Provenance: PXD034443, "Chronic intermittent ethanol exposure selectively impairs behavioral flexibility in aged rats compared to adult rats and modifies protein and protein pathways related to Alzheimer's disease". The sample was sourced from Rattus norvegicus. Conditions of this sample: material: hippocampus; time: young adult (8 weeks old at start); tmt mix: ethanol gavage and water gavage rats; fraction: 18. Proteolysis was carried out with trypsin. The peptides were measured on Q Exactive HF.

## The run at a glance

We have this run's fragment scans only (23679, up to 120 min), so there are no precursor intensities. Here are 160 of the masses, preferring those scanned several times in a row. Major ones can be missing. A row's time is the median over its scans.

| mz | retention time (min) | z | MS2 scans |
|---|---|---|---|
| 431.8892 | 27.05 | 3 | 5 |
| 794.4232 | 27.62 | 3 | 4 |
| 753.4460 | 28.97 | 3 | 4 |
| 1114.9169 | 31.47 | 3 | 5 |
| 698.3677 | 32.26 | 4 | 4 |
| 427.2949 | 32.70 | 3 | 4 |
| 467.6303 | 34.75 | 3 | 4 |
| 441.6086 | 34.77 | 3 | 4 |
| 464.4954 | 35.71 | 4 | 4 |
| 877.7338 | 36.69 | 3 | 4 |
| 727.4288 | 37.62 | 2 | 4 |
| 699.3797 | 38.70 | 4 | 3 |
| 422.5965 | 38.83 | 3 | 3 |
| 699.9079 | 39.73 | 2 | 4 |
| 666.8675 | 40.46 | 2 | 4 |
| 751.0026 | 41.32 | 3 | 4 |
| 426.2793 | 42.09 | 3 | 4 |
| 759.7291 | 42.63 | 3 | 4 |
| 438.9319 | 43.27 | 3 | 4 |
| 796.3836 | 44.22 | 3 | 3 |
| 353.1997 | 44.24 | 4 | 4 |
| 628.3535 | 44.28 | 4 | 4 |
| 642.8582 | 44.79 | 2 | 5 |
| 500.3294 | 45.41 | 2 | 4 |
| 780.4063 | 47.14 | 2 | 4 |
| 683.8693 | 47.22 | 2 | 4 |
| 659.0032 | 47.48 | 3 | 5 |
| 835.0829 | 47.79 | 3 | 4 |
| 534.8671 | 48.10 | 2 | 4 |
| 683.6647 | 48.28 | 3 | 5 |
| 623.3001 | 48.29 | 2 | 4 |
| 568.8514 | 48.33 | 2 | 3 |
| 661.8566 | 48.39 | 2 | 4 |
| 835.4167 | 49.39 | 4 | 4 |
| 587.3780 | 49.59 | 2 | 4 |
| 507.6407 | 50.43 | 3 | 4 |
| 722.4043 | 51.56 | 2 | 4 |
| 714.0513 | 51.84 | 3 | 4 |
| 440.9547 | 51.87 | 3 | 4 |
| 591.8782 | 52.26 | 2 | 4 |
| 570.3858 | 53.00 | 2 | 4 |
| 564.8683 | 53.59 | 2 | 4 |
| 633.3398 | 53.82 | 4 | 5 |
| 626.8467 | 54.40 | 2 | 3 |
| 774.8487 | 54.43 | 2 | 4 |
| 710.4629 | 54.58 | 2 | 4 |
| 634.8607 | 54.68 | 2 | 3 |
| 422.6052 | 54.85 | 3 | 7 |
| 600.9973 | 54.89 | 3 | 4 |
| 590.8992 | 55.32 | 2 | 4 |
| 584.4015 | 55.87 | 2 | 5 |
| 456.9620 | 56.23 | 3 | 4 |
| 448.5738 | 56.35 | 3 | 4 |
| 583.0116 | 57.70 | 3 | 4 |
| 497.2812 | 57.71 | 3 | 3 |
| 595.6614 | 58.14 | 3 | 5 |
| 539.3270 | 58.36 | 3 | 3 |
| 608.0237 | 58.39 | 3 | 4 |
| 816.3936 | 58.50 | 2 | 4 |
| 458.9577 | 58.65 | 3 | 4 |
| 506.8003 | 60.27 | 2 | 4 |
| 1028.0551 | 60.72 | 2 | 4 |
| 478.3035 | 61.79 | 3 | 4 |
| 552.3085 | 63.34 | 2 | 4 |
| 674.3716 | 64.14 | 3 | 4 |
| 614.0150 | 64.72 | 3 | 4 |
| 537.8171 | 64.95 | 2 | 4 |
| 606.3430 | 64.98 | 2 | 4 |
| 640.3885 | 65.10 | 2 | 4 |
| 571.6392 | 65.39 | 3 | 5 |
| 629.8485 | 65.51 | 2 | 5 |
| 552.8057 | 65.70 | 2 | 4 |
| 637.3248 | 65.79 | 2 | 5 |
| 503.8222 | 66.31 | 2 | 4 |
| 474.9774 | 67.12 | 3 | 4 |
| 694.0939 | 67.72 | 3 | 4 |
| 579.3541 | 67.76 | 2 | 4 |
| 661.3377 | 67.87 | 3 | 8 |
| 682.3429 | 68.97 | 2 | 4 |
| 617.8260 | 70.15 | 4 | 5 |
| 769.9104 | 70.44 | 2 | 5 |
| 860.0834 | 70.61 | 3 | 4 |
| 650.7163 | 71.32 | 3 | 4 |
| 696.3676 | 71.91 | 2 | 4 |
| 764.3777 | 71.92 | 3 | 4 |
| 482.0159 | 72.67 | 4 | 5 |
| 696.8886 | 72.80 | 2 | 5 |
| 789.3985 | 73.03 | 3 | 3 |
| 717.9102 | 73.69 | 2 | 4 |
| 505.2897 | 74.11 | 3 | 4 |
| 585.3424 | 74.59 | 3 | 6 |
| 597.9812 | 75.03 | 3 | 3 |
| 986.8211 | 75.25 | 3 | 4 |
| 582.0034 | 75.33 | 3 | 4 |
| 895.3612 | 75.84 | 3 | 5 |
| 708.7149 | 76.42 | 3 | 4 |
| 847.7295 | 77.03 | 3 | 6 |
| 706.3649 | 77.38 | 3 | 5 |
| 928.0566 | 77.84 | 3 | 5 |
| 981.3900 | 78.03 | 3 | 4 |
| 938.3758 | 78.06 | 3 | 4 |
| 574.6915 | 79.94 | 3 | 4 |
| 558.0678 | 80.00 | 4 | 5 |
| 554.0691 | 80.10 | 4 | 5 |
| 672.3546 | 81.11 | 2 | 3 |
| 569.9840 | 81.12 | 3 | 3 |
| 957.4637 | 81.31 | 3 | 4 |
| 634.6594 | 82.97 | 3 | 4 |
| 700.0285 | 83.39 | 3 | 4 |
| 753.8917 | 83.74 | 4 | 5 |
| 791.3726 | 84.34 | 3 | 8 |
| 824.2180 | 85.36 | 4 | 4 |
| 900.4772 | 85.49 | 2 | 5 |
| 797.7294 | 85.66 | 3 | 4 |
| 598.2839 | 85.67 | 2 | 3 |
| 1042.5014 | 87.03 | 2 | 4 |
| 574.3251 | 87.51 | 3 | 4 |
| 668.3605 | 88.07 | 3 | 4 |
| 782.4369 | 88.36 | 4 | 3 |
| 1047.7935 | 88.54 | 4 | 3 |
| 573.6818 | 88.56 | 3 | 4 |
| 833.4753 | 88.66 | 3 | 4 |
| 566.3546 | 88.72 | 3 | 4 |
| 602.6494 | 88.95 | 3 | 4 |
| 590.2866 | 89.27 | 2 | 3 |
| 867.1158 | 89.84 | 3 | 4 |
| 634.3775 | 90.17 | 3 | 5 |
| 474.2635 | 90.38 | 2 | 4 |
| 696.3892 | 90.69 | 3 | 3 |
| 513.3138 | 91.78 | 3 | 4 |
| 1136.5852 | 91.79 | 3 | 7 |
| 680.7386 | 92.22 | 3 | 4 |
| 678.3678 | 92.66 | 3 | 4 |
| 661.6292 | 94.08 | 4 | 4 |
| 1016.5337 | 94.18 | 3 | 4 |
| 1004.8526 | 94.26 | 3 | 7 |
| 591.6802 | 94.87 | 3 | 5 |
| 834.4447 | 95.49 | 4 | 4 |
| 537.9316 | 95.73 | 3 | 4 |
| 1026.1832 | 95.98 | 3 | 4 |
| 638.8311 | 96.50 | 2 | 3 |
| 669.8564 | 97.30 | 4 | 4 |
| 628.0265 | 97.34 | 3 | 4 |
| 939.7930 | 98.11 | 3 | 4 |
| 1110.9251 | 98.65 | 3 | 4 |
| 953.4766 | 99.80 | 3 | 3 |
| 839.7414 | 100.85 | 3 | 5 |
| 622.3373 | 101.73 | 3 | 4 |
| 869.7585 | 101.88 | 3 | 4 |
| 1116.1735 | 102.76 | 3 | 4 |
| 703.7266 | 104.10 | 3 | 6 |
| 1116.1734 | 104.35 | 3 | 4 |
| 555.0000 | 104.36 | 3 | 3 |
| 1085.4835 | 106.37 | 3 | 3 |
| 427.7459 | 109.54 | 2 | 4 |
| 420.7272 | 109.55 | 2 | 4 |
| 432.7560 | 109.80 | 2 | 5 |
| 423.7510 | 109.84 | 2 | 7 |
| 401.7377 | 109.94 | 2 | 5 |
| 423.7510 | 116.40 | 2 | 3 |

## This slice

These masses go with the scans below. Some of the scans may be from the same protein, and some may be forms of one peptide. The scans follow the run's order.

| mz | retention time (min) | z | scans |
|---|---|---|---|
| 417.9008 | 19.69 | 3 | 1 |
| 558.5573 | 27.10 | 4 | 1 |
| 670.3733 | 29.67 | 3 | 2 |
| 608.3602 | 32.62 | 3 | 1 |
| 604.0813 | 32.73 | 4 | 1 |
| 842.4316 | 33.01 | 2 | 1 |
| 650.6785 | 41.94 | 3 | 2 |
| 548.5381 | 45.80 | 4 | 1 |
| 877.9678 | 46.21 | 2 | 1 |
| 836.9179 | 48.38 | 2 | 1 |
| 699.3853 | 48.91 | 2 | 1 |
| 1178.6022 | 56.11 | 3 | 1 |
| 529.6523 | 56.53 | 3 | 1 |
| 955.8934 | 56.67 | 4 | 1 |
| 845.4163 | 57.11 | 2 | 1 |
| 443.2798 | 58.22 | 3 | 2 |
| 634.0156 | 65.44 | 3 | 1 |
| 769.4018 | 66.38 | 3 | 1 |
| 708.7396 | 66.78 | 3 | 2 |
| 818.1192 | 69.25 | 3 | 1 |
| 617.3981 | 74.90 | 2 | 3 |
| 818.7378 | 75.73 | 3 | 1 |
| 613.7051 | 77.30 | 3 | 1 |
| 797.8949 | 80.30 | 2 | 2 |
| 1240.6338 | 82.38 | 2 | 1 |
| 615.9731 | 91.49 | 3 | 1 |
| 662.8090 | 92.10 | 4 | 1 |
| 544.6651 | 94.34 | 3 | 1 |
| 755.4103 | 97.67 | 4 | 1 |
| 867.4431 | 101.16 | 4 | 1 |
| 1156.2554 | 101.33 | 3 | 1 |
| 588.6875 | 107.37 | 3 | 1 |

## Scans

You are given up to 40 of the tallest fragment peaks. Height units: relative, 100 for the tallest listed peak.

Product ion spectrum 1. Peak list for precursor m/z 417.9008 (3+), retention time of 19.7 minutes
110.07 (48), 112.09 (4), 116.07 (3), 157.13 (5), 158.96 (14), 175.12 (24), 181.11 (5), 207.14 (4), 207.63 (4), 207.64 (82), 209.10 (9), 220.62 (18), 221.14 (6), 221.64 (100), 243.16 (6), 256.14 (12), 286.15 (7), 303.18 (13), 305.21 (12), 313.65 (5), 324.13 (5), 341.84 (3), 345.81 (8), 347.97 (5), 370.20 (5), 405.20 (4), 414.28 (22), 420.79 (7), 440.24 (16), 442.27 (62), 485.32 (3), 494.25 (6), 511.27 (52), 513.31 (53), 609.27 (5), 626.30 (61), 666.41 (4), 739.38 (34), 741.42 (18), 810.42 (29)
Rank 1: (tmtpro)-HALDAHQR (99%)
Fragment annotation: 110.07: immonium H, 112.09: immonium R-NH3, 175.12: y1, 181.11: internal AH-CO, 209.10: internal AH, 220.62: y3²⁺, 221.64: b1²⁺, 256.14: y4²⁺, 286.15: y2-NH3, 303.18: y2, 305.21: tag ion, 313.65: y5²⁺, 324.13: internal DAH, 370.20: y6²⁺, 414.28: a1, 440.24: y3, 442.27: b1, 485.32: a2, 494.25: y4-NH3, 511.27: y4, 513.31: b2, 609.27: y5-NH3, 626.30: y5, 739.38: y6, 741.42: b4, 810.42: y7

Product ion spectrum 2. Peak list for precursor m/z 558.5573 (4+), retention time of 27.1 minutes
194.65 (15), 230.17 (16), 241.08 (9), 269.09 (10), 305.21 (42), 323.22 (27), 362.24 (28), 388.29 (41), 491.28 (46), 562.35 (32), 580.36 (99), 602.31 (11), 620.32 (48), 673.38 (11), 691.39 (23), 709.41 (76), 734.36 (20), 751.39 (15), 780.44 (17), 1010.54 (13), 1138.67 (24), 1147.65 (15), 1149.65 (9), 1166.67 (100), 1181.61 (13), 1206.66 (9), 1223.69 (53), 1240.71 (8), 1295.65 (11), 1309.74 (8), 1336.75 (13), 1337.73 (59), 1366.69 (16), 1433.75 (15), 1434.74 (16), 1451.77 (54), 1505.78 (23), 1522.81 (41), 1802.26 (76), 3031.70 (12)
Rank 1: (tmtpro)-GEENK(tmtpro)GNNAEEK(tmtpro) (99%)
Fragment annotation: 305.21: tag ion, 362.24: b1, 491.28: b2, 562.35: y2-H2O, 580.36: y2, 602.31: b3-H2O, 620.32: b3, 691.39: y3-H2O, 709.41: y3, 734.36: b4, 780.44: y4, 1138.67: a5, 1149.65: b5-NH3, 1166.67: b5, 1206.66: b6-NH3, 1223.69: b6, 1309.74: a7, 1337.73: b7, 1434.74: b8-NH3, 1451.77: b8, 1505.78: b9-NH3, 1522.81: b9

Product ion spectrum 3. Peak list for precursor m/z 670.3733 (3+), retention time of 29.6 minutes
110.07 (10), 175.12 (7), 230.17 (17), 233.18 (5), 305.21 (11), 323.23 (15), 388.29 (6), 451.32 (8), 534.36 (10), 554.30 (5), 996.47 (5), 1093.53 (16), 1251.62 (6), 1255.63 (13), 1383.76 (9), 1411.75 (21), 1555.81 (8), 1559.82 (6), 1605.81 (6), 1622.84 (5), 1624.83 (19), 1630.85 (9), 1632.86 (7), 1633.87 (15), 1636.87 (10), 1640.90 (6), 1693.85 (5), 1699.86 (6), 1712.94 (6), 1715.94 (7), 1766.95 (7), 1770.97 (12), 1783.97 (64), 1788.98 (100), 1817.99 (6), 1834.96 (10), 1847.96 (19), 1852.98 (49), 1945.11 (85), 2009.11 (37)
Rank 1: (tmtpro)-AEEK(tmtpro)TEDM(ox)K(tmtpro) (90%)
Fragment annotation: 305.21: tag ion, 451.32: y1, 534.36: y2-CH4SO, 1383.76: a7, 1411.75: b7, 1633.87: y8, 2009.11: precursor

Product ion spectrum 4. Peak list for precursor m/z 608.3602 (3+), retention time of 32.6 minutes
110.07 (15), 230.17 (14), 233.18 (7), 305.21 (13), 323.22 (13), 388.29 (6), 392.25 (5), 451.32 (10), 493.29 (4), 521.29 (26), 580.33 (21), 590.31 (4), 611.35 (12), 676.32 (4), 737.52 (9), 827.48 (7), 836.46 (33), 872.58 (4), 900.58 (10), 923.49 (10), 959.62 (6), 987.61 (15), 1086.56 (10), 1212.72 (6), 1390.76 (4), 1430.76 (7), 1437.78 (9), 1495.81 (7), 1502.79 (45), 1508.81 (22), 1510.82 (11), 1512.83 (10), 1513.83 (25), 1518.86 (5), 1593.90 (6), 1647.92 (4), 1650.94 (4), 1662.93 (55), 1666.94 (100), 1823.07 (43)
Rank 1: (tmtpro)-K(tmtpro)YSPQC(cam)K(tmtpro) (98%)
Fragment annotation: 305.21: tag ion, 451.32: y1, 611.35: y2, 737.52: b1, 836.46: y4, 872.58: a2, 900.58: b2, 923.49: y5, 959.62: a3, 987.61: b3, 1086.56: y6, 1212.72: b5, 1823.07: precursor

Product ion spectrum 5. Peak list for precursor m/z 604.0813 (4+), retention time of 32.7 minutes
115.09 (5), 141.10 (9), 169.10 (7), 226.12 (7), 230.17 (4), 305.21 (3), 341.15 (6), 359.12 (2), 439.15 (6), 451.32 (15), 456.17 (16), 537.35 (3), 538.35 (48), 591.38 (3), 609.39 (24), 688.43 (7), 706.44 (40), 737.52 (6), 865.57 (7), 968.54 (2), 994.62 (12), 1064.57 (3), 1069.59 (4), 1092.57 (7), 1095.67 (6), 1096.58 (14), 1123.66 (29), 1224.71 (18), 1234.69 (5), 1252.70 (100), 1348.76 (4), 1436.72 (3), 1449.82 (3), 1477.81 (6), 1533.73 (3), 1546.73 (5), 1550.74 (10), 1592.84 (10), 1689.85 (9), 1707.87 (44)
Rank 1: (tmtpro)-K(tmtpro)QEEEPQDDPASK(tmtpro) (99%)
Fragment annotation: 141.10: internal PA-CO, 169.10: internal PA, 226.12: internal PQ, 305.21: tag ion, 341.15: internal PQD, 359.12: internal QDD, 451.32: y1, 456.17: internal PQDD, 538.35: y2, 591.38: y3-H2O, 609.39: y3, 688.43: y4-H2O, 706.44: y4, 737.52: b1, 865.57: b2, 994.62: b3, 1095.67: a4, 1123.66: b4, 1224.71: a5, 1234.69: b5-H2O, 1252.70: b5, 1449.82: a7, 1477.81: b7, 1592.84: b8, 1689.85: b9-H2O, 1707.87: b9

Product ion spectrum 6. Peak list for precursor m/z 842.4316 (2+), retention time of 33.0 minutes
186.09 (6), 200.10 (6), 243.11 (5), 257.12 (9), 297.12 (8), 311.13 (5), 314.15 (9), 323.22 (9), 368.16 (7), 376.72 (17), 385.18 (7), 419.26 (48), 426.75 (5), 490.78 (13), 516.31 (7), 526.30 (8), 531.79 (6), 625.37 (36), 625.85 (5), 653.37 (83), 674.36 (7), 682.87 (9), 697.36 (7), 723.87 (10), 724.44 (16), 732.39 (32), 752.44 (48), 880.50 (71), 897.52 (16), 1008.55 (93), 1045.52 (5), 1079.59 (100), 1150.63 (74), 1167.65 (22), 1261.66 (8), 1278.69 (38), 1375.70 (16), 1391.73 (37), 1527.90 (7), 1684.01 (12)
Rank 1: (tmtpro)-NPHVQQAAQNAAM (99%)
Fragment annotation: 186.09: internal NA, 200.10: internal QA, 243.11: internal QN, 257.12: internal QQ, 314.15: internal AQN, 385.18: internal AAQN, 419.26: b1, 516.31: b2, 531.79: b7-NH3²⁺, 625.37: a3, 653.37: b3, 723.87: b11-NH3²⁺, 724.44: a4, 732.39: b11²⁺, 752.44: b4, 880.50: b5, 1008.55: b6, 1079.59: b7, 1150.63: b8, 1261.66: b9-NH3, 1278.69: b9, 1375.70: b10-NH3

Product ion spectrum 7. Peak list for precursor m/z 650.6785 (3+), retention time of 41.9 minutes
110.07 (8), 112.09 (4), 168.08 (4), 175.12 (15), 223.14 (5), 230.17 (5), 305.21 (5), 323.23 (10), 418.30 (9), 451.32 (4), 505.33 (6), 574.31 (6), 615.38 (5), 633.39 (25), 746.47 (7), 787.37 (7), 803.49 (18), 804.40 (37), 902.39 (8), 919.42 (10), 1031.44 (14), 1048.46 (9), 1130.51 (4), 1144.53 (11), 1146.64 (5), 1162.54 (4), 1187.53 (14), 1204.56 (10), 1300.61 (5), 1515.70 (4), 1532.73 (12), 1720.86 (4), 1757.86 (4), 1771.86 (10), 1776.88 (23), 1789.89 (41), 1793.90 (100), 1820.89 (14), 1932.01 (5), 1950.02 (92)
Rank 1: (tmtpro)-LSQIGVEN(deam)TEENRR (99%)
Fragment annotation: 112.09: immonium R-NH3, 175.12: y1, 223.14: y3²⁺, 305.21: tag ion, 418.30: b1, 505.33: b2, 574.31: y4, 615.38: b3-H2O, 633.39: b3, 746.47: b4, 787.37: y6-NH3, 803.49: b5, 804.40: y6, 902.39: y7-NH3, 919.42: y7, 1031.44: y8-NH3, 1048.46: y8, 1130.51: y9-NH3, 1146.64: b8, 1187.53: y10-NH3, 1204.56: y10, 1300.61: y11-NH3, 1515.70: y13-NH3, 1532.73: y13, 1950.02: precursor

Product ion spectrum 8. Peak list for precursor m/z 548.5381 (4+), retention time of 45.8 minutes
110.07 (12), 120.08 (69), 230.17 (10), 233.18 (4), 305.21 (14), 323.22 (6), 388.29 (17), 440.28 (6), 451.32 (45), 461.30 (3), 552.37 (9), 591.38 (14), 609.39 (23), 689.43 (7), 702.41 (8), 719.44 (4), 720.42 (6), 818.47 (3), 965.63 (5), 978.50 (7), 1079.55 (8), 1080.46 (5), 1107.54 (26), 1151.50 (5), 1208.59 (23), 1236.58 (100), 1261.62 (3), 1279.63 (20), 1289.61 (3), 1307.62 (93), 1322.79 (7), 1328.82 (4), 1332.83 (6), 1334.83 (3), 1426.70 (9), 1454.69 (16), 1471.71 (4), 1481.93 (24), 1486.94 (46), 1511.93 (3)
Rank 1: (tmtpro)-RLDEC(cam)EEAFQGTK(tmtpro) (99%)
Fragment annotation: 120.08: immonium F, 305.21: tag ion, 451.32: y1, 552.37: y2, 591.38: y3-H2O, 609.39: y3, 689.43: b3, 719.44: y4-H2O, 720.42: y4-NH3, 818.47: b4, 978.50: b5, 1079.55: a6, 1107.54: b6, 1208.59: a7, 1236.58: b7, 1279.63: a8, 1289.61: b8-H2O, 1307.62: b8, 1426.70: a9, 1454.69: b9

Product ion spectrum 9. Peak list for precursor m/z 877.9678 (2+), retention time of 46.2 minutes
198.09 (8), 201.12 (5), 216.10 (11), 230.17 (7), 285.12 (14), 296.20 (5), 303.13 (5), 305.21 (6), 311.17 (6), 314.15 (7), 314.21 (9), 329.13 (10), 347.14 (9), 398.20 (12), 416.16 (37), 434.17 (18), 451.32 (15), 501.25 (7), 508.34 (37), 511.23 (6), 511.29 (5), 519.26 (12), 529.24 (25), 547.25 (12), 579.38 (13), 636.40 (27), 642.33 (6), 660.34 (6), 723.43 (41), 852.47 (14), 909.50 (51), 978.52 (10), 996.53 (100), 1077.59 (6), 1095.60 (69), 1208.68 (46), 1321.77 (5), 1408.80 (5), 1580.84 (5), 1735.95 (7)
Rank 1: MSQSIIVSGESGAGK(tmtpro) (99%)
Fragment annotation: 198.09: internal SQ-H2O, 201.12: internal SI, 216.10: internal SQ, 285.12: internal SQS-H2O, 296.20: internal SII-H2O, 303.13: internal SQS, 305.21: tag ion, 314.21: internal SII, 329.13: b3-H2O, 347.14: b3, 416.16: b4-H2O, 434.17: b4, 451.32: y1, 508.34: y2, 519.26: a5, 529.24: b5-H2O, 547.25: b5, 579.38: y3, 636.40: y4, 642.33: b6-H2O, 660.34: b6, 723.43: y5, 852.47: y6, 909.50: y7, 978.52: y8-H2O, 996.53: y8, 1077.59: y9-H2O, 1095.60: y9, 1208.68: y10, 1321.77: y11, 1408.80: y12

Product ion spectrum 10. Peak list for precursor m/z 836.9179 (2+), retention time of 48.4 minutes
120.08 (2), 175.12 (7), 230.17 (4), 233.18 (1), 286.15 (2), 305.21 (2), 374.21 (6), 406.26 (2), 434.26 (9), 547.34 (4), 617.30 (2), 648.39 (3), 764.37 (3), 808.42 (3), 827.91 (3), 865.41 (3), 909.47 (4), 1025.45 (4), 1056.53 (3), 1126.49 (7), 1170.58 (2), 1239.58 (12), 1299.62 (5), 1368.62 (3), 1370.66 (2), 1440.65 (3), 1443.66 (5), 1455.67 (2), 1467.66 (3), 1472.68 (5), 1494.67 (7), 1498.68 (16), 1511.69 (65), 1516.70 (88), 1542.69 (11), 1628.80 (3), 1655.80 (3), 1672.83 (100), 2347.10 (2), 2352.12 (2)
Rank 1: (tmtpro)-ELTC(cam)TFNEAQR (99%)
Fragment annotation: 120.08: immonium F, 175.12: y1, 286.15: y2-NH3, 305.21: tag ion, 374.21: y3, 406.26: a1, 434.26: b1, 547.34: b2, 617.30: y5, 648.39: b3, 764.37: y6, 808.42: b4, 827.91: precursor-H2O²⁺, 865.41: y7, 909.47: b5, 1025.45: y8, 1056.53: b6, 1126.49: y9, 1170.58: b7, 1239.58: y10, 1299.62: b8, 1370.66: b9, 1672.83: precursor

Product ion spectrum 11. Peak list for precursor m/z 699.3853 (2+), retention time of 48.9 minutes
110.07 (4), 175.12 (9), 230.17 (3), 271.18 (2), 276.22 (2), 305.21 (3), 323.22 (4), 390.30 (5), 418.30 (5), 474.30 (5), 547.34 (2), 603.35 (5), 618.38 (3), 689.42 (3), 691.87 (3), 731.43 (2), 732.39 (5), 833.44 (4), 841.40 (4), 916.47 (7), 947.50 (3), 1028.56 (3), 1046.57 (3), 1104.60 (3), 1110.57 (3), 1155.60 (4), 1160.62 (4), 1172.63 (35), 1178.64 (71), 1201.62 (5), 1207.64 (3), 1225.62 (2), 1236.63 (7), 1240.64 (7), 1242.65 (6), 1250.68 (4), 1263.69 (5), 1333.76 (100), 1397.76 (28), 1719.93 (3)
Rank 1: (tmtpro)-LM(ox)TEESVIR (90%)
Fragment annotation: 175.12: y1, 271.18: y2-NH3, 305.21: tag ion, 390.30: a1, 418.30: b1, 474.30: y4, 603.35: y5, 731.43: b4-CH4SO, 732.39: y6, 833.44: y7, 916.47: y8-CH4SO, 947.50: b6-CH4SO, 1046.57: b7-CH4SO, 1110.57: b7, 1397.76: precursor

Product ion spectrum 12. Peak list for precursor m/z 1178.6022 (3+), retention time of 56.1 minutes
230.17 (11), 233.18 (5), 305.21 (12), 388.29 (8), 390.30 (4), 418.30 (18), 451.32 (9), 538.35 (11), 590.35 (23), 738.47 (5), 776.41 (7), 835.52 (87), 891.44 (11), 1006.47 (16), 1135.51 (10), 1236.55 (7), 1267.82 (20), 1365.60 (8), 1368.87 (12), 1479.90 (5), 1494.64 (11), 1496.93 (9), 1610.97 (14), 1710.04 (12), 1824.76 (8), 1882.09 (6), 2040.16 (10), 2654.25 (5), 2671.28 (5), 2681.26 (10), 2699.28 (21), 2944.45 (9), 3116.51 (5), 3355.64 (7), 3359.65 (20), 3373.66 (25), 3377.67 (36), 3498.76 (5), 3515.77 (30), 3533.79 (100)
Rank 1: (tmtpro)-IGDGEDDETEEGTGDVNQTK(tmtpro)PSLSK(tmtpro) (99%)
Fragment annotation: 305.21: tag ion, 390.30: a1, 418.30: b1, 451.32: y1, 538.35: y2, 590.35: b3, 738.47: y4, 776.41: b5, 835.52: y5, 891.44: b6, 1006.47: b7, 1135.51: b8, 1236.55: b9, 1267.82: y6, 1365.60: b10, 1368.87: y7, 1479.90: y8-NH3, 1494.64: b11, 1496.93: y8, 1610.97: y9, 1710.04: y10, 1824.76: b15, 1882.09: y12, 2040.16: y14, 2671.28: a20, 2681.26: b20-H2O, 2699.28: b20, 2944.45: y22, 3116.51: y24, 3533.79: precursor

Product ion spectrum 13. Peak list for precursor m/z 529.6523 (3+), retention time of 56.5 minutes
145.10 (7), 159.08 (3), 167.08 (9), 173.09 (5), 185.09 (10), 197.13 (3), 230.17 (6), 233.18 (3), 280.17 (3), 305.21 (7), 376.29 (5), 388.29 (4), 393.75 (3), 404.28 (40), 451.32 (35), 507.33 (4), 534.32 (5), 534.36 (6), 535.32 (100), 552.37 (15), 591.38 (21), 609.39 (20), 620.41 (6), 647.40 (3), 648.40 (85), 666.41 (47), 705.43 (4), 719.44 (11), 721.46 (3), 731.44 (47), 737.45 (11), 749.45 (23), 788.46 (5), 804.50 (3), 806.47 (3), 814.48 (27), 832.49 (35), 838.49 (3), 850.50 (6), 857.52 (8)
Rank 1: (tmtpro)-VMLTTAGGTK(tmtpro) (99%)
Fragment annotation: 145.10: internal TA-CO, 159.08: internal GT, 173.09: internal TA, 305.21: tag ion, 376.29: a1, 404.28: b1, 451.32: y1, 507.33: a2, 534.36: y2-H2O, 535.32: b2, 552.37: y2, 591.38: y3-H2O, 609.39: y3, 620.41: a3, 648.40: b3, 666.41: y4, 719.44: y5-H2O, 721.46: a4, 731.44: b4-H2O, 737.45: y5, 749.45: b4, 832.49: b5-H2O, 838.49: y6, 850.50: b5

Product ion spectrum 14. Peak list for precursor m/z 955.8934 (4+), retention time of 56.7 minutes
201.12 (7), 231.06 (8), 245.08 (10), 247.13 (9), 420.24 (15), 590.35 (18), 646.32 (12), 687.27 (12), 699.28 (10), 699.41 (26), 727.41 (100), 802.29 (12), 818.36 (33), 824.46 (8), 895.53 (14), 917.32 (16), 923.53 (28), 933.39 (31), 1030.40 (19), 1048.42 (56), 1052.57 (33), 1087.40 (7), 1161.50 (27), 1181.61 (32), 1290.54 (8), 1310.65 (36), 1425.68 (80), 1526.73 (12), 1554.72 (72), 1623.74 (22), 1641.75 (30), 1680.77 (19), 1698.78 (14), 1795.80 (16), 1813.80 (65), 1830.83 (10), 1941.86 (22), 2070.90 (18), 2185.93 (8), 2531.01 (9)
Rank 1: (tmtpro)-DLGHPVEEEDESGDQEDDDDELDDGDRDQDI (99%)
Fragment annotation: 231.06: internal DD, 245.08: internal ED, 247.13: y2, 420.24: b1, 590.35: b3, 646.32: y5, 699.28: internal PVEEED, 699.41: a4, 727.41: b4, 818.36: y7, 824.46: b5, 895.53: a6, 923.53: b6, 933.39: y8, 1030.40: y9-H2O, 1048.42: y9, 1052.57: b7, 1161.50: y10, 1181.61: b8, 1290.54: y11, 1310.65: b9, 1425.68: b10, 1526.73: a11, 1554.72: b11, 1623.74: b12-H2O, 1641.75: b12, 1680.77: b13-H2O, 1698.78: b13, 1795.80: b14-H2O, 1813.80: b14, 1941.86: b15, 2070.90: b16, 2185.93: b17, 2531.01: b20

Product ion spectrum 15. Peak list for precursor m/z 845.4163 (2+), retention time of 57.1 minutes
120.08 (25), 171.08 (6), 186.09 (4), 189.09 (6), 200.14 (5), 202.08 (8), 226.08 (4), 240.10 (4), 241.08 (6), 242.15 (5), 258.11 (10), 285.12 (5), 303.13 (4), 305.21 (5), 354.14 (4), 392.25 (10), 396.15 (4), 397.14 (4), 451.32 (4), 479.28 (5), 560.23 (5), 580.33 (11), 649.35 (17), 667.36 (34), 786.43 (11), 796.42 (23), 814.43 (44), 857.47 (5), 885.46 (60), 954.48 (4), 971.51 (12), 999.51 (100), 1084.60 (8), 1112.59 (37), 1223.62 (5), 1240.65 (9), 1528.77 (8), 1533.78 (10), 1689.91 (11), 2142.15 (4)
Rank 1: (tmtpro)-SSTSFANIQENST (99%)
Fragment annotation: 120.08: immonium F, 186.09: internal AN, 189.09: y2-H2O, 202.08: internal NS, 240.10: internal QE-H2O, 242.15: internal IQ, 258.11: internal QE, 303.13: y3-H2O, 305.21: tag ion, 392.25: b1, 479.28: b2, 560.23: y5-H2O, 580.33: b3, 649.35: b4-H2O, 667.36: b4, 786.43: a5, 796.42: b5-H2O, 814.43: b5, 857.47: a6, 885.46: b6, 971.51: a7, 999.51: b7, 1084.60: a8, 1112.59: b8, 1223.62: b9-NH3, 1240.65: b9

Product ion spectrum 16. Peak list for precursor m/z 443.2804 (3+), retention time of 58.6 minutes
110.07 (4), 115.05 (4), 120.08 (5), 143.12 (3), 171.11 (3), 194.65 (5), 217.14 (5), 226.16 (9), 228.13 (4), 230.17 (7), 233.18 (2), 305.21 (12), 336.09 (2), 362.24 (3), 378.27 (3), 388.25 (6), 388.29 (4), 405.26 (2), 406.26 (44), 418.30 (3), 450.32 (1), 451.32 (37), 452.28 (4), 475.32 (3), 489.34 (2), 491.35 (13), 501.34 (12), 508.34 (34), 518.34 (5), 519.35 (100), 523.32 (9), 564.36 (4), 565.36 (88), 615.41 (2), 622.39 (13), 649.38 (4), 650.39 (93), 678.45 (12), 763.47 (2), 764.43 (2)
Rank 1: (tmtpro)-TIMIGGK(tmtpro) (90%); (tmtpro)-TLMLGGK(tmtpro) (5%)
Fragment annotation under the best match: 115.05: internal GG, 143.12: internal IG-CO, 171.11: internal IG, 226.16: y1²⁺, 228.13: internal IGG, 305.21: tag ion, 378.27: a1, 406.26: b1, 451.32: y1, 491.35: a2, 501.34: b2-H2O, 508.34: y2, 519.35: b2, 565.36: y3, 622.39: a3, 650.39: b3, 678.45: y4, 763.47: b4

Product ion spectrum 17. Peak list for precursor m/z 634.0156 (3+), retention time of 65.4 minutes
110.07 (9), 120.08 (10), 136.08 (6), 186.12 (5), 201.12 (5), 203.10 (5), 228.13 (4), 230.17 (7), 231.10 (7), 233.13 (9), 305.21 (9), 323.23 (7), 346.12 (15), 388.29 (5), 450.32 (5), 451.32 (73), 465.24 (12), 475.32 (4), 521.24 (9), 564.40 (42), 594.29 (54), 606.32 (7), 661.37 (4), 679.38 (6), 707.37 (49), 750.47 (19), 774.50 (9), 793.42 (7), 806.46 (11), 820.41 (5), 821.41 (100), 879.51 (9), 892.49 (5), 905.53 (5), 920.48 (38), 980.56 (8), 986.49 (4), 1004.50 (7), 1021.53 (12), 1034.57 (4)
Rank 1: (tmtpro)-C(cam)ELNVTEDALK(tmtpro) (99%)
Fragment annotation: 201.12: internal VT, 203.10: internal TE-CO, 228.13: internal LN, 231.10: internal TE, 305.21: tag ion, 346.12: internal TED, 451.32: y1, 465.24: b1, 564.40: y2, 594.29: b2, 679.38: a3, 707.37: b3, 750.47: y4, 793.42: a4, 821.41: b4, 879.51: y5, 892.49: a5, 920.48: b5, 980.56: y6, 1004.50: b6-NH3, 1021.53: b6

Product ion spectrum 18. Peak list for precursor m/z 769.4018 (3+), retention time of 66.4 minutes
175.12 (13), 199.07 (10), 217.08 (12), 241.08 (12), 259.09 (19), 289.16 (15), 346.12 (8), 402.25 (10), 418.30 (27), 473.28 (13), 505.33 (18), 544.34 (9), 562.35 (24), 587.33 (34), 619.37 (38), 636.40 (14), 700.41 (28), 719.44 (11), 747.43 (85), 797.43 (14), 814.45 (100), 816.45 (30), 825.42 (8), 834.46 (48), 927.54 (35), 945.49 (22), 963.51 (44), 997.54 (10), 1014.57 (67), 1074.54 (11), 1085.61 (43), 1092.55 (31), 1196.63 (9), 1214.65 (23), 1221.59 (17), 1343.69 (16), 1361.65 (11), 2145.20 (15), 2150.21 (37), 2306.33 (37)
Rank 1: (tmtpro)-LSGGQSEEEASLNLNAINR (99%)
Fragment annotation: 175.12: y1, 199.07: internal SE-H2O, 217.08: internal SE, 241.08: internal EE-H2O, 259.09: internal EE, 289.16: y2, 346.12: internal SEE, 402.25: y3, 418.30: b1, 473.28: y4, 505.33: b2, 544.34: b3-H2O, 562.35: b3, 587.33: y5, 619.37: b4, 700.41: y6, 719.44: a5, 747.43: b5, 797.43: y7-NH3, 814.45: y7, 816.45: b6-H2O, 834.46: b6, 927.54: y8, 945.49: b7-H2O, 963.51: b7, 997.54: y9-NH3, 1014.57: y9, 1074.54: b8-H2O, 1085.61: y10, 1092.55: b8, 1196.63: y11-H2O, 1214.65: y11, 1221.59: b9, 1343.69: y12, 1361.65: b11-H2O

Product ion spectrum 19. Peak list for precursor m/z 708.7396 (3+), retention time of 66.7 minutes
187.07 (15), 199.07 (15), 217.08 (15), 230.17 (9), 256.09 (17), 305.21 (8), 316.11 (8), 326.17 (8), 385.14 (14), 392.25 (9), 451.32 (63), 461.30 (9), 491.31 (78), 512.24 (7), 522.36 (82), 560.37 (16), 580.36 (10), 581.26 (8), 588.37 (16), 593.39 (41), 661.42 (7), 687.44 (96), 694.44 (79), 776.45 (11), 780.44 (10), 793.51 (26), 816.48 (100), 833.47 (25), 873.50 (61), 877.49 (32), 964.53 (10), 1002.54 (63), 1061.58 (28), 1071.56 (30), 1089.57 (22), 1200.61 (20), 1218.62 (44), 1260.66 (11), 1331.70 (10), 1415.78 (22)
Rank 1: (tmtpro)-SVPVEGESELVTAAK(tmtpro) (99%)
Fragment annotation: 187.07: internal EG, 199.07: internal ES-H2O, 217.08: internal ES, 305.21: tag ion, 316.11: internal EGE, 326.17: internal PVE, 392.25: b1, 451.32: y1, 491.31: b2, 512.24: internal PVEGE, 522.36: y2, 560.37: a3, 588.37: b3, 593.39: y3, 687.44: b4, 694.44: y4, 793.51: y5, 816.48: b5, 873.50: b6, 1002.54: b7, 1061.58: a8, 1071.56: b8-H2O, 1089.57: b8, 1200.61: b9-H2O, 1218.62: b9, 1331.70: b10

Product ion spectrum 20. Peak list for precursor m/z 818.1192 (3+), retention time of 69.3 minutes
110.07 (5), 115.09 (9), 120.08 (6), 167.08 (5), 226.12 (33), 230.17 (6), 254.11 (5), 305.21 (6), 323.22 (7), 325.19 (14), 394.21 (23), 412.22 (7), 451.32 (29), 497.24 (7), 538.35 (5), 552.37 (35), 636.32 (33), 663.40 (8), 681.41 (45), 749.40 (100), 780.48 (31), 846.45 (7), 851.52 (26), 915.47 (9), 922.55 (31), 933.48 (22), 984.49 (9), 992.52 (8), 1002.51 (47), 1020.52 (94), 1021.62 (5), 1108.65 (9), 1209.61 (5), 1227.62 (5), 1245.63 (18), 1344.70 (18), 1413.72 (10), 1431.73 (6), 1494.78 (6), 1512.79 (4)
Rank 1: (tmtpro)-SEDLPSSPQVSVAAVETK(tmtpro) (99%)
Fragment annotation: 226.12: internal PQ, 305.21: tag ion, 325.19: internal PQV, 412.22: internal SPQV, 451.32: y1, 497.24: internal PSSPQ, 552.37: y2, 636.32: b3, 663.40: y3-H2O, 681.41: y3, 749.40: b4, 780.48: y4, 846.45: b5, 851.52: y5, 915.47: b6-H2O, 922.55: y6, 933.48: b6, 992.52: a7, 1002.51: b7-H2O, 1020.52: b7, 1021.62: y7, 1108.65: y8, 1227.62: b9-H2O, 1245.63: b9, 1344.70: b10, 1413.72: b11-H2O, 1431.73: b11, 1512.79: b12-H2O

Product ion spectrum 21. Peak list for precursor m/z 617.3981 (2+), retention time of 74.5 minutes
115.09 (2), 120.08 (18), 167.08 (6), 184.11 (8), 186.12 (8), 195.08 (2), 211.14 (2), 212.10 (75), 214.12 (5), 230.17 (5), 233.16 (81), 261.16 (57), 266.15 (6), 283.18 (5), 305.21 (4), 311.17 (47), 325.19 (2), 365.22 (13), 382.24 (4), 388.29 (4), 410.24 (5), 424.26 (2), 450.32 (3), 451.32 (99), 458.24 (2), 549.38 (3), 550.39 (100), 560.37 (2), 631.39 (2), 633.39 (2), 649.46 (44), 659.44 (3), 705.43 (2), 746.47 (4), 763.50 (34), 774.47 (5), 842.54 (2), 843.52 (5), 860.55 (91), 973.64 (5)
Rank 1: FIIPNVVK(tmtpro) (99%)
Fragment annotation: 120.08: immonium F, 184.11: internal PN-CO, 186.12: internal NV-CO, 211.14: internal IP, 212.10: internal PN, 214.12: internal NV, 233.16: a2, 261.16: b2, 305.21: tag ion, 311.17: internal PNV, 325.19: internal IPN, 410.24: internal PNVV, 424.26: internal IPNV, 451.32: y1, 550.39: y2, 649.46: y3, 746.47: y4-NH3, 763.50: y4, 843.52: y5-NH3, 860.55: y5, 973.64: y6

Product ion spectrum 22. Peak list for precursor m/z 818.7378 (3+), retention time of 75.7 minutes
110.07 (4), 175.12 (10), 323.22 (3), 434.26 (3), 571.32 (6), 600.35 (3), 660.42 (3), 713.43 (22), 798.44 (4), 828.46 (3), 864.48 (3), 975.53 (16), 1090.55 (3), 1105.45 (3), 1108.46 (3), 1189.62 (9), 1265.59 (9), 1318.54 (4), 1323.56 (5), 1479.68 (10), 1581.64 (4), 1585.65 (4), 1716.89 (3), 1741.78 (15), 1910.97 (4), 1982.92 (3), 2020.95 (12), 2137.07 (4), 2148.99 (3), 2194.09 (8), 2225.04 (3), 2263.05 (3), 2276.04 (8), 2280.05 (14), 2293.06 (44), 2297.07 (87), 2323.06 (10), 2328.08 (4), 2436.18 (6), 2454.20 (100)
Rank 1: (tmtpro)-EHINLGC(cam)DVDFDIAGPSIR plus a sodium ion in place of a proton (+21.982 Da), site not determined (90%)
Fragment annotation: 110.07: immonium H, 175.12: y1, 434.26: b1, 571.32: b2, 600.35: y6, 713.43: y7, 798.44: b4, 828.46: y8, 975.53: y9, 1090.55: y10, 1189.62: y11, 1265.59: b8, 1479.68: b10, 1741.78: b12, 1982.92: b15, 2020.95: y18, 2148.99: b17-H2O, 2263.05: b18-NH3, 2454.20: precursor

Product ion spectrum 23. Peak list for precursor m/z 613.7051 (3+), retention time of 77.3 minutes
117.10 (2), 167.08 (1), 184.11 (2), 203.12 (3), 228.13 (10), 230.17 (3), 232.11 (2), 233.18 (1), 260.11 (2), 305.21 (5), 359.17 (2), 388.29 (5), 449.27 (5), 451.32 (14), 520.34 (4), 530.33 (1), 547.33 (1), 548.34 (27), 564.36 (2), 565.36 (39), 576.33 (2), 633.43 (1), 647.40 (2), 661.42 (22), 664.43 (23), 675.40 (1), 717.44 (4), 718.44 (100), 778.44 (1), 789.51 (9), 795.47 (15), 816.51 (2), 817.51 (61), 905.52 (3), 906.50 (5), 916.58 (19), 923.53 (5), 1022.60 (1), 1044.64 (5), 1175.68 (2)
Rank 1: (tmtpro)-GSVIGVVQMVNK(tmtpro) (99%)
Fragment annotation: 228.13: internal VQ, 232.11: internal QM-CO, 260.11: internal QM, 305.21: tag ion, 359.17: internal VQM, 449.27: b2, 451.32: y1, 520.34: a3, 530.33: b3-H2O, 548.34: b3, 565.36: y2, 633.43: a4, 647.40: y3-NH3, 661.42: b4, 664.43: y3, 718.44: b5, 778.44: y4-NH3, 789.51: a6, 795.47: y4, 817.51: b6, 906.50: y5-NH3, 916.58: b7, 923.53: y5, 1022.60: y6, 1044.64: b8, 1175.68: b9

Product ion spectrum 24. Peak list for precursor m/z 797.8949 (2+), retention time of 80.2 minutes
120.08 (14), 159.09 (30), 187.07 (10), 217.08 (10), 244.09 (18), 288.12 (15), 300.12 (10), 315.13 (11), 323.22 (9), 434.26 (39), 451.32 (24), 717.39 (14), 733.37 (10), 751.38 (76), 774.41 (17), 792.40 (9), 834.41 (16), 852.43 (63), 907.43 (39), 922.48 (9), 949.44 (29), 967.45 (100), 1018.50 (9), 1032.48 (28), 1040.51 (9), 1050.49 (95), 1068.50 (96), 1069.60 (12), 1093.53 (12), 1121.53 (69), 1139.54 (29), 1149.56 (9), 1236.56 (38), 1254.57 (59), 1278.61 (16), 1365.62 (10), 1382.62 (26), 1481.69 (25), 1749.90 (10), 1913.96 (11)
Rank 1: (tmtpro)-EPWGFNNEQAV (80%)
Fragment annotation: 120.08: immonium F, 159.09: immonium W, 434.26: b1, 717.39: b3, 774.41: b4, 1018.50: b6-NH3, 1149.56: b7, 1278.61: b8

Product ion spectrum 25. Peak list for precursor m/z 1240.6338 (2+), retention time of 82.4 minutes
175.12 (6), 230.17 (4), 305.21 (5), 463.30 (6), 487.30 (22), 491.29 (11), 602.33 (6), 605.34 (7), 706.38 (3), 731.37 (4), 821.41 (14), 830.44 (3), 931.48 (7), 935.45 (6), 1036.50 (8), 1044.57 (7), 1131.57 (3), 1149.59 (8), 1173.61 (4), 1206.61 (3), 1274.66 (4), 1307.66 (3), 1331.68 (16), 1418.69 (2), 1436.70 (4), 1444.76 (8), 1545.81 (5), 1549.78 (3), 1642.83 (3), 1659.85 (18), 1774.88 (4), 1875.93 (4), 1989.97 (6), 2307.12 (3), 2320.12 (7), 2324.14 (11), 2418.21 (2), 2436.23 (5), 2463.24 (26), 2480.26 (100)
Rank 1: (tmtpro)-WNTDNTLGTEITVEDQLAR (99%)
Fragment annotation: 175.12: y1, 305.21: tag ion, 463.30: a1, 487.30: y4, 491.29: b1, 602.33: y5, 605.34: b2, 706.38: b3, 731.37: y6, 821.41: b4, 830.44: y7, 931.48: y8, 935.45: b5, 1036.50: b6, 1044.57: y9, 1131.57: b7-H2O, 1149.59: b7, 1173.61: y10, 1206.61: b8, 1274.66: y11, 1307.66: b9, 1331.68: y12, 1418.69: b10-H2O, 1436.70: b10, 1444.76: y13, 1545.81: y14, 1549.78: b11, 1642.83: y15-NH3, 1659.85: y15, 1774.88: y16, 1875.93: y17, 1989.97: y18, 2480.26: precursor

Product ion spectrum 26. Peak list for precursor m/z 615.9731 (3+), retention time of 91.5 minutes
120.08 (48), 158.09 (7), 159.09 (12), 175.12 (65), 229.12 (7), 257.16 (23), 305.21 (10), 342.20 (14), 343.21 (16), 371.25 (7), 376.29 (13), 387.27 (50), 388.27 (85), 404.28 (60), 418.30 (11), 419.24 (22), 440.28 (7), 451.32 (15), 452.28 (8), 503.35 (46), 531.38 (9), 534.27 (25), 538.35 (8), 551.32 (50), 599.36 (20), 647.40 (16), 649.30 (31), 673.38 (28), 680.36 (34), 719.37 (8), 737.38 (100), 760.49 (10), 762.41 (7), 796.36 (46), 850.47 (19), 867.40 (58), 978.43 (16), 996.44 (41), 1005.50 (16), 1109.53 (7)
Rank 1: (tmtpro)-VM(ox)EGLEAFDDLMR (99%)
Fragment annotation: 120.08: immonium F, 158.09: y1-NH3, 175.12: y1, 229.12: internal DL, 305.21: tag ion, 376.29: a1, 404.28: b1, 419.24: y3, 534.27: y4, 551.32: b2, 649.30: y5, 673.38: b4-CH4SO, 680.36: b3, 719.37: b4-H2O, 737.38: b4, 796.36: y6, 850.47: b5, 867.40: y7, 978.43: y8-H2O, 996.44: y8, 1109.53: y9

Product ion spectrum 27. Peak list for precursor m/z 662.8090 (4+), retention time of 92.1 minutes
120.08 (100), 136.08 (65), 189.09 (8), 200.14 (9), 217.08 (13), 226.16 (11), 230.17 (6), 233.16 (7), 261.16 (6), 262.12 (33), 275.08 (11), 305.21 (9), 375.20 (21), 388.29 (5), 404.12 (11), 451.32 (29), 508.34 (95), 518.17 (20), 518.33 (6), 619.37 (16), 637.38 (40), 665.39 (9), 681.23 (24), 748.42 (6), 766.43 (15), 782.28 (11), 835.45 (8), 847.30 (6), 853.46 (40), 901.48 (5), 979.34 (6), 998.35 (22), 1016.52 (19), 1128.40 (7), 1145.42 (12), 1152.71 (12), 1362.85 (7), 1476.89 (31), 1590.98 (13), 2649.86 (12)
Rank 1: C(cam)NENYTTDFIFNLYSEEGK(tmtpro) (99%)
Fragment annotation: 120.08: immonium F, 136.08: immonium Y, 189.09: internal TD-CO, 217.08: internal TD, 226.16: y1²⁺, 233.16: internal FI-CO, 261.16: internal FI, 262.12: internal FN, 275.08: b2, 305.21: tag ion, 375.20: y4-NH3²⁺, 404.12: b3, 451.32: y1, 508.34: y2, 518.17: b4, 619.37: y3-H2O, 637.38: y3, 681.23: b5, 748.42: y4-H2O, 766.43: y4, 782.28: b6, 835.45: y5-H2O, 853.46: y5, 998.35: b8, 1016.52: y6, 1128.40: b9-NH3, 1145.42: b9

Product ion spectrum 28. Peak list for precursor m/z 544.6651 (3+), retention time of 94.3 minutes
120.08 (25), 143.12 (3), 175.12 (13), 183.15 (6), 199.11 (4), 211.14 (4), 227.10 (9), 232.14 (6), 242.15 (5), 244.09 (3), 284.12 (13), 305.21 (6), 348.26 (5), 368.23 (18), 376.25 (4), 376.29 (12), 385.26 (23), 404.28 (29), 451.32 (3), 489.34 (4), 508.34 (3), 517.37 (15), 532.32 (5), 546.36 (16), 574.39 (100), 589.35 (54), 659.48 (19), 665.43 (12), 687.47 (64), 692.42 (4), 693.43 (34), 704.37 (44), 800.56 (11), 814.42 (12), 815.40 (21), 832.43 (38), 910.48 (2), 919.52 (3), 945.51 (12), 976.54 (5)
Rank 1: (tmtpro)-VIGILQDGFPIR (99%)
Fragment annotation: 120.08: immonium F, 175.12: y1, 183.15: internal PI-CO, 211.14: internal PI, 242.15: internal LQ, 244.09: internal QD, 305.21: tag ion, 368.23: y3-NH3, 376.29: a1, 385.26: y3, 404.28: b1, 517.37: b2, 532.32: y4, 574.39: b3, 589.35: y5, 659.48: a4, 687.47: b4, 704.37: y6, 800.56: b5, 814.42: y7-H2O, 815.40: y7-NH3, 832.43: y7, 945.51: y8

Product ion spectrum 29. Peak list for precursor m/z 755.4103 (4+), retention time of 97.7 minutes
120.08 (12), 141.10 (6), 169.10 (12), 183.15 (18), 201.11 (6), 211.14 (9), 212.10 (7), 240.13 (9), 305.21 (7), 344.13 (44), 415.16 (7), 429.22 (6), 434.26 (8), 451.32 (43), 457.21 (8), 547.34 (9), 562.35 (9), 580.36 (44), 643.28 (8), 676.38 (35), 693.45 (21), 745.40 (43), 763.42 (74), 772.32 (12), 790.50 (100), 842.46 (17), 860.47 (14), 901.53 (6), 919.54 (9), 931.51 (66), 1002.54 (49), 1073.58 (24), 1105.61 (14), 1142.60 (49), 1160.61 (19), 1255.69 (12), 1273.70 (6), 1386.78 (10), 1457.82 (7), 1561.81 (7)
Rank 1: (tmtpro)-ELESPAAASLLAPMDLGEEPLEK(tmtpro) (99%)
Fragment annotation: 141.10: internal PA-CO, 169.10: internal PA, 183.15: internal PL-CO, 211.14: internal PL, 240.13: internal PAA, 305.21: tag ion, 344.13: internal PMD, 415.16: internal APMD, 434.26: b1, 451.32: y1, 457.21: internal PMDL, 547.34: b2, 562.35: y2-H2O, 580.36: y2, 643.28: internal PMDLGE, 676.38: b3, 693.45: y3, 745.40: b4-H2O, 763.42: b4, 790.50: y4, 842.46: b5-H2O, 860.47: b5, 901.53: y5-H2O, 919.54: y5, 931.51: b6, 1002.54: b7, 1073.58: b8, 1105.61: y7, 1142.60: b9-H2O, 1160.61: b9, 1255.69: b10-H2O, 1273.70: b10, 1386.78: b11, 1457.82: b12, 1561.81: y11

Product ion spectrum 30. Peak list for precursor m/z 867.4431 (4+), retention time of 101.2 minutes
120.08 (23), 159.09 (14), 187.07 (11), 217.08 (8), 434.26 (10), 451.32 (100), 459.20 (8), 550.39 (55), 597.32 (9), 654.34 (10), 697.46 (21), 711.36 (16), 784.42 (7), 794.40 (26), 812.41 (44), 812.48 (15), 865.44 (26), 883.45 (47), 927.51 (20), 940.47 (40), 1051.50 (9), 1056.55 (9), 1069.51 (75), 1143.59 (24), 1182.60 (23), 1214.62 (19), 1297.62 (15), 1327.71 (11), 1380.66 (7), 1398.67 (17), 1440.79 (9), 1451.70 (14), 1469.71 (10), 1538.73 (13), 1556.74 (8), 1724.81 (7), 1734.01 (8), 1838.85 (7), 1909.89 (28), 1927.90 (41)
Rank 1: (tmtpro)-EYGGTAGELDTASWNAVLLASEDDFVK(tmtpro) (99%)
Fragment annotation: 120.08: immonium F, 159.09: immonium W, 187.07: internal GE, 217.08: internal DT, 434.26: b1, 451.32: y1, 459.20: internal ASWN, 550.39: y2, 597.32: b2, 654.34: b3, 697.46: y3, 711.36: b4, 784.42: a5, 794.40: b5-H2O, 812.41: b5, 812.48: y4, 865.44: b6-H2O, 883.45: b6, 927.51: y5, 940.47: b7, 1051.50: b8-H2O, 1056.55: y6, 1069.51: b8, 1143.59: y7, 1182.60: b9, 1214.62: y8, 1297.62: b10, 1327.71: y9, 1380.66: b11-H2O, 1398.67: b11, 1440.79: y10, 1451.70: b12-H2O, 1469.71: b12, 1538.73: b13-H2O, 1556.74: b13, 1724.81: b14-H2O, 1838.85: b15-H2O, 1909.89: b16-H2O, 1927.90: b16

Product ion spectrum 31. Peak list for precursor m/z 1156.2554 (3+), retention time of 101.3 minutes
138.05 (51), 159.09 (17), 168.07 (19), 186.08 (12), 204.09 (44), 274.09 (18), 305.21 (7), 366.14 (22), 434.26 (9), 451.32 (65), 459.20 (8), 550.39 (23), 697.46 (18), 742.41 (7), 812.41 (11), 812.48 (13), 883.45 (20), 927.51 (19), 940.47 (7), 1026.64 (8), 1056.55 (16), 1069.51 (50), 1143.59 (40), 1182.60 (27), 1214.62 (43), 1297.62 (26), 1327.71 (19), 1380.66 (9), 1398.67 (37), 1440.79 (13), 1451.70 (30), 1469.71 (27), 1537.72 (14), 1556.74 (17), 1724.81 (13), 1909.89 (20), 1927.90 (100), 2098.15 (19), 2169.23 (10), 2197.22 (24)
The same neutral mass as scan 30, in a different charge state and at about the same time. Shared peaks include scan 30's y3, y4, y5, y6, y7, y8, y9 and y10.
Rank 1: (tmtpro)-EYGGTAGELDTASWNAVLLASEDDFVK(tmtpro) (99%)
Fragment annotation: 159.09: immonium W, 305.21: tag ion, 434.26: b1, 451.32: y1, 459.20: internal ASWN, 550.39: y2, 697.46: y3, 812.41: b5, 812.48: y4, 883.45: b6, 927.51: y5, 940.47: b7, 1056.55: y6, 1069.51: b8, 1143.59: y7, 1182.60: b9, 1214.62: y8, 1297.62: b10, 1327.71: y9, 1380.66: b11-H2O, 1398.67: b11, 1440.79: y10, 1451.70: b12-H2O, 1469.71: b12, 1556.74: b13, 1724.81: b14-H2O, 1909.89: b16-H2O, 1927.90: b16

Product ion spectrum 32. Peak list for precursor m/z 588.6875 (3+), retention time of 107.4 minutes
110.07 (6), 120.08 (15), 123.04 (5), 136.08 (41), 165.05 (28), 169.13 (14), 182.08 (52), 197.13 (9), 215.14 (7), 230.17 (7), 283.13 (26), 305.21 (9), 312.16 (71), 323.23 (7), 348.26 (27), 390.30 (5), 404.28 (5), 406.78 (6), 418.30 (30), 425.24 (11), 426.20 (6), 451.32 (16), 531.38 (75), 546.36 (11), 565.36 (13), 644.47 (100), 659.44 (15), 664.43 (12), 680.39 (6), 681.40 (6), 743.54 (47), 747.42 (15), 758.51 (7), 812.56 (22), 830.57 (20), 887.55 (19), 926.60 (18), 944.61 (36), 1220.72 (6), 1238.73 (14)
Rank 1: (tmtpro)-LLIVSNPVDILTY (95%)
Fragment annotation: 136.08: immonium Y, 169.13: internal PV-CO, 182.08: y1, 197.13: internal PV, 215.14: internal LT, 283.13: y2, 305.21: tag ion, 312.16: internal PVD, 390.30: a1, 418.30: b1, 425.24: internal PVDI, 426.20: internal NPVD, 531.38: b2, 644.47: b3, 743.54: b4, 812.56: b5-H2O, 830.57: b5, 926.60: b6-H2O, 944.61: b6, 1238.73: b9-NH3

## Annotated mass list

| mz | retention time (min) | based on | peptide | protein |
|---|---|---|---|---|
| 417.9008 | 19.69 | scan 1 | (tmtpro)-HALDAHQR | Atp6v1f |
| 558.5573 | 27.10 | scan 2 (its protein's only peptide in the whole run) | (tmtpro)-GEENK(tmtpro)GNNAEEK(tmtpro) | Itpr1 (rests on one peptide) |
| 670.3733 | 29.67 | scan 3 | (tmtpro)-AEEK(tmtpro)TEDM(ox)K(tmtpro) | Stxbp6 |
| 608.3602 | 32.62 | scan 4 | (tmtpro)-K(tmtpro)YSPQC(cam)K(tmtpro) | Ldha |
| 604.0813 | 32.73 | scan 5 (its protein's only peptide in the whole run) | (tmtpro)-K(tmtpro)QEEEPQDDPASK(tmtpro) | Ddx21 (rests on one peptide) |
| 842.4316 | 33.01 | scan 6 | (tmtpro)-NPHVQQAAQNAAM | Scamp5 |
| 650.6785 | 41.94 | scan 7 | (tmtpro)-LSQIGVEN(deam)TEENRR | Aldoc |
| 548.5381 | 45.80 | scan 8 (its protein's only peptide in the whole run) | (tmtpro)-RLDEC(cam)EEAFQGTK(tmtpro) | Psme3 (rests on one peptide) |
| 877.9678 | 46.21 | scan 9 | MSQSIIVSGESGAGK(tmtpro) | Myo6 |
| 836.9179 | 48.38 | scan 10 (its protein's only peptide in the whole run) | (tmtpro)-ELTC(cam)TFNEAQR | Grk3 (rests on one peptide) |
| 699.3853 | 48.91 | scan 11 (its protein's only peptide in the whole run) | (tmtpro)-LM(ox)TEESVIR | Echdc1 (rests on one peptide) |
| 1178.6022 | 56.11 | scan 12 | (tmtpro)-IGDGEDDETEEGTGDVNQTK(tmtpro)PSLSK(tmtpro) | Mapk8ip3 |
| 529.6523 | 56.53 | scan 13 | (tmtpro)-VMLTTAGGTK(tmtpro) | Myo6 |
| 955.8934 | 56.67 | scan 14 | (tmtpro)-DLGHPVEEEDESGDQEDDDDELDDGDRDQDI | Uso1 |
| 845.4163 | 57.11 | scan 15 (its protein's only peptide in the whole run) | (tmtpro)-SSTSFANIQENST | Ostm1 (rests on one peptide) |
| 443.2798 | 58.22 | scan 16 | (tmtpro)-TIMIGGK(tmtpro) | Pygm |
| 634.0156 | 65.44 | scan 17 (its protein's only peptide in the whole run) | (tmtpro)-C(cam)ELNVTEDALK(tmtpro) | Clpx (rests on one peptide) |
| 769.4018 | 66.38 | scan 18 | (tmtpro)-LSGGQSEEEASLNLNAINR | Aldoc |
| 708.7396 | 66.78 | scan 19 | (tmtpro)-SVPVEGESELVTAAK(tmtpro) | Uso1 |
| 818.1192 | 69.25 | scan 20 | (tmtpro)-SEDLPSSPQVSVAAVETK(tmtpro) | Tp53bp1 |
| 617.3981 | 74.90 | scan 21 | FIIPNVVK(tmtpro) | Ldha |
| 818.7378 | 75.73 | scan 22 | (tmtpro)-EHINLGC(cam)DVDFDIAGPSIR and a sodium ion in place of a proton (+21.982 Da), position not fixed by the fragments | Vdac1 |
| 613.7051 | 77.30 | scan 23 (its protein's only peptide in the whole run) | (tmtpro)-GSVIGVVQMVNK(tmtpro) | Pde10a (or a close relative) (rests on one peptide) |
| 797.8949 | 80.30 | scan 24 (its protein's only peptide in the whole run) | (tmtpro)-EPWGFNNEQAV (uncertain) | Smim43, if the peptide is right (rests on one peptide) |
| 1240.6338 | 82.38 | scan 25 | (tmtpro)-WNTDNTLGTEITVEDQLAR | Vdac1 |
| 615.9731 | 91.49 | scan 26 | (tmtpro)-VM(ox)EGLEAFDDLMR | Ptges2 |
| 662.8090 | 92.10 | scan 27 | C(cam)NENYTTDFIFNLYSEEGK(tmtpro) | Pfkm |
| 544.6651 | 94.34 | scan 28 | (tmtpro)-VIGILQDGFPIR | Ttpal |
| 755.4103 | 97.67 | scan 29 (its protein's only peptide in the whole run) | (tmtpro)-ELESPAAASLLAPMDLGEEPLEK(tmtpro) | Enpp1 (rests on one peptide) |
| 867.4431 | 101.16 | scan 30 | (tmtpro)-EYGGTAGELDTASWNAVLLASEDDFVK(tmtpro) | Ttpal |
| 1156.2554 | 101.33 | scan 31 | (tmtpro)-EYGGTAGELDTASWNAVLLASEDDFVK(tmtpro) | Ttpal |
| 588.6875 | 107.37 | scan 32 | (tmtpro)-LLIVSNPVDILTY | Ldha |

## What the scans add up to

- Scans 4, 21 and 32: 3 peptides of L-lactate dehydrogenase A chain (Ldha, P04642). These scans cover residues 119-145 of its 332 residues.
- Scans 7 and 18: 2 peptides of Fructose-bisphosphate aldolase C (Aldoc, P09117). These scans cover residues 44-57 and 271-289 of its 363 residues.
- Scans 9 and 13: 2 peptides of Unconventional myosin-VI (Myo6, A0A8I6ACM8). These scans cover residues 143-157 and 394-403 of its 1294 residues.
- Scans 14 and 19: 2 peptides of General vesicular transport factor p115 (Uso1, P41542). These scans cover residues 828-842 and 929-959 of its 959 residues.
- Scans 22 and 25: 2 peptides of Non-selective voltage-gated ion channel VDAC1 (Vdac1, Q9Z2L0). These scans cover residues 75-93 and 121-139 of its 283 residues.
- Scans 28, 30 and 31: 2 peptides of Similar to 3110080A02Rik protein (Predicted) (Ttpal, A6JX39). These scans cover residues 209-220 and 274-300 of its 343 residues.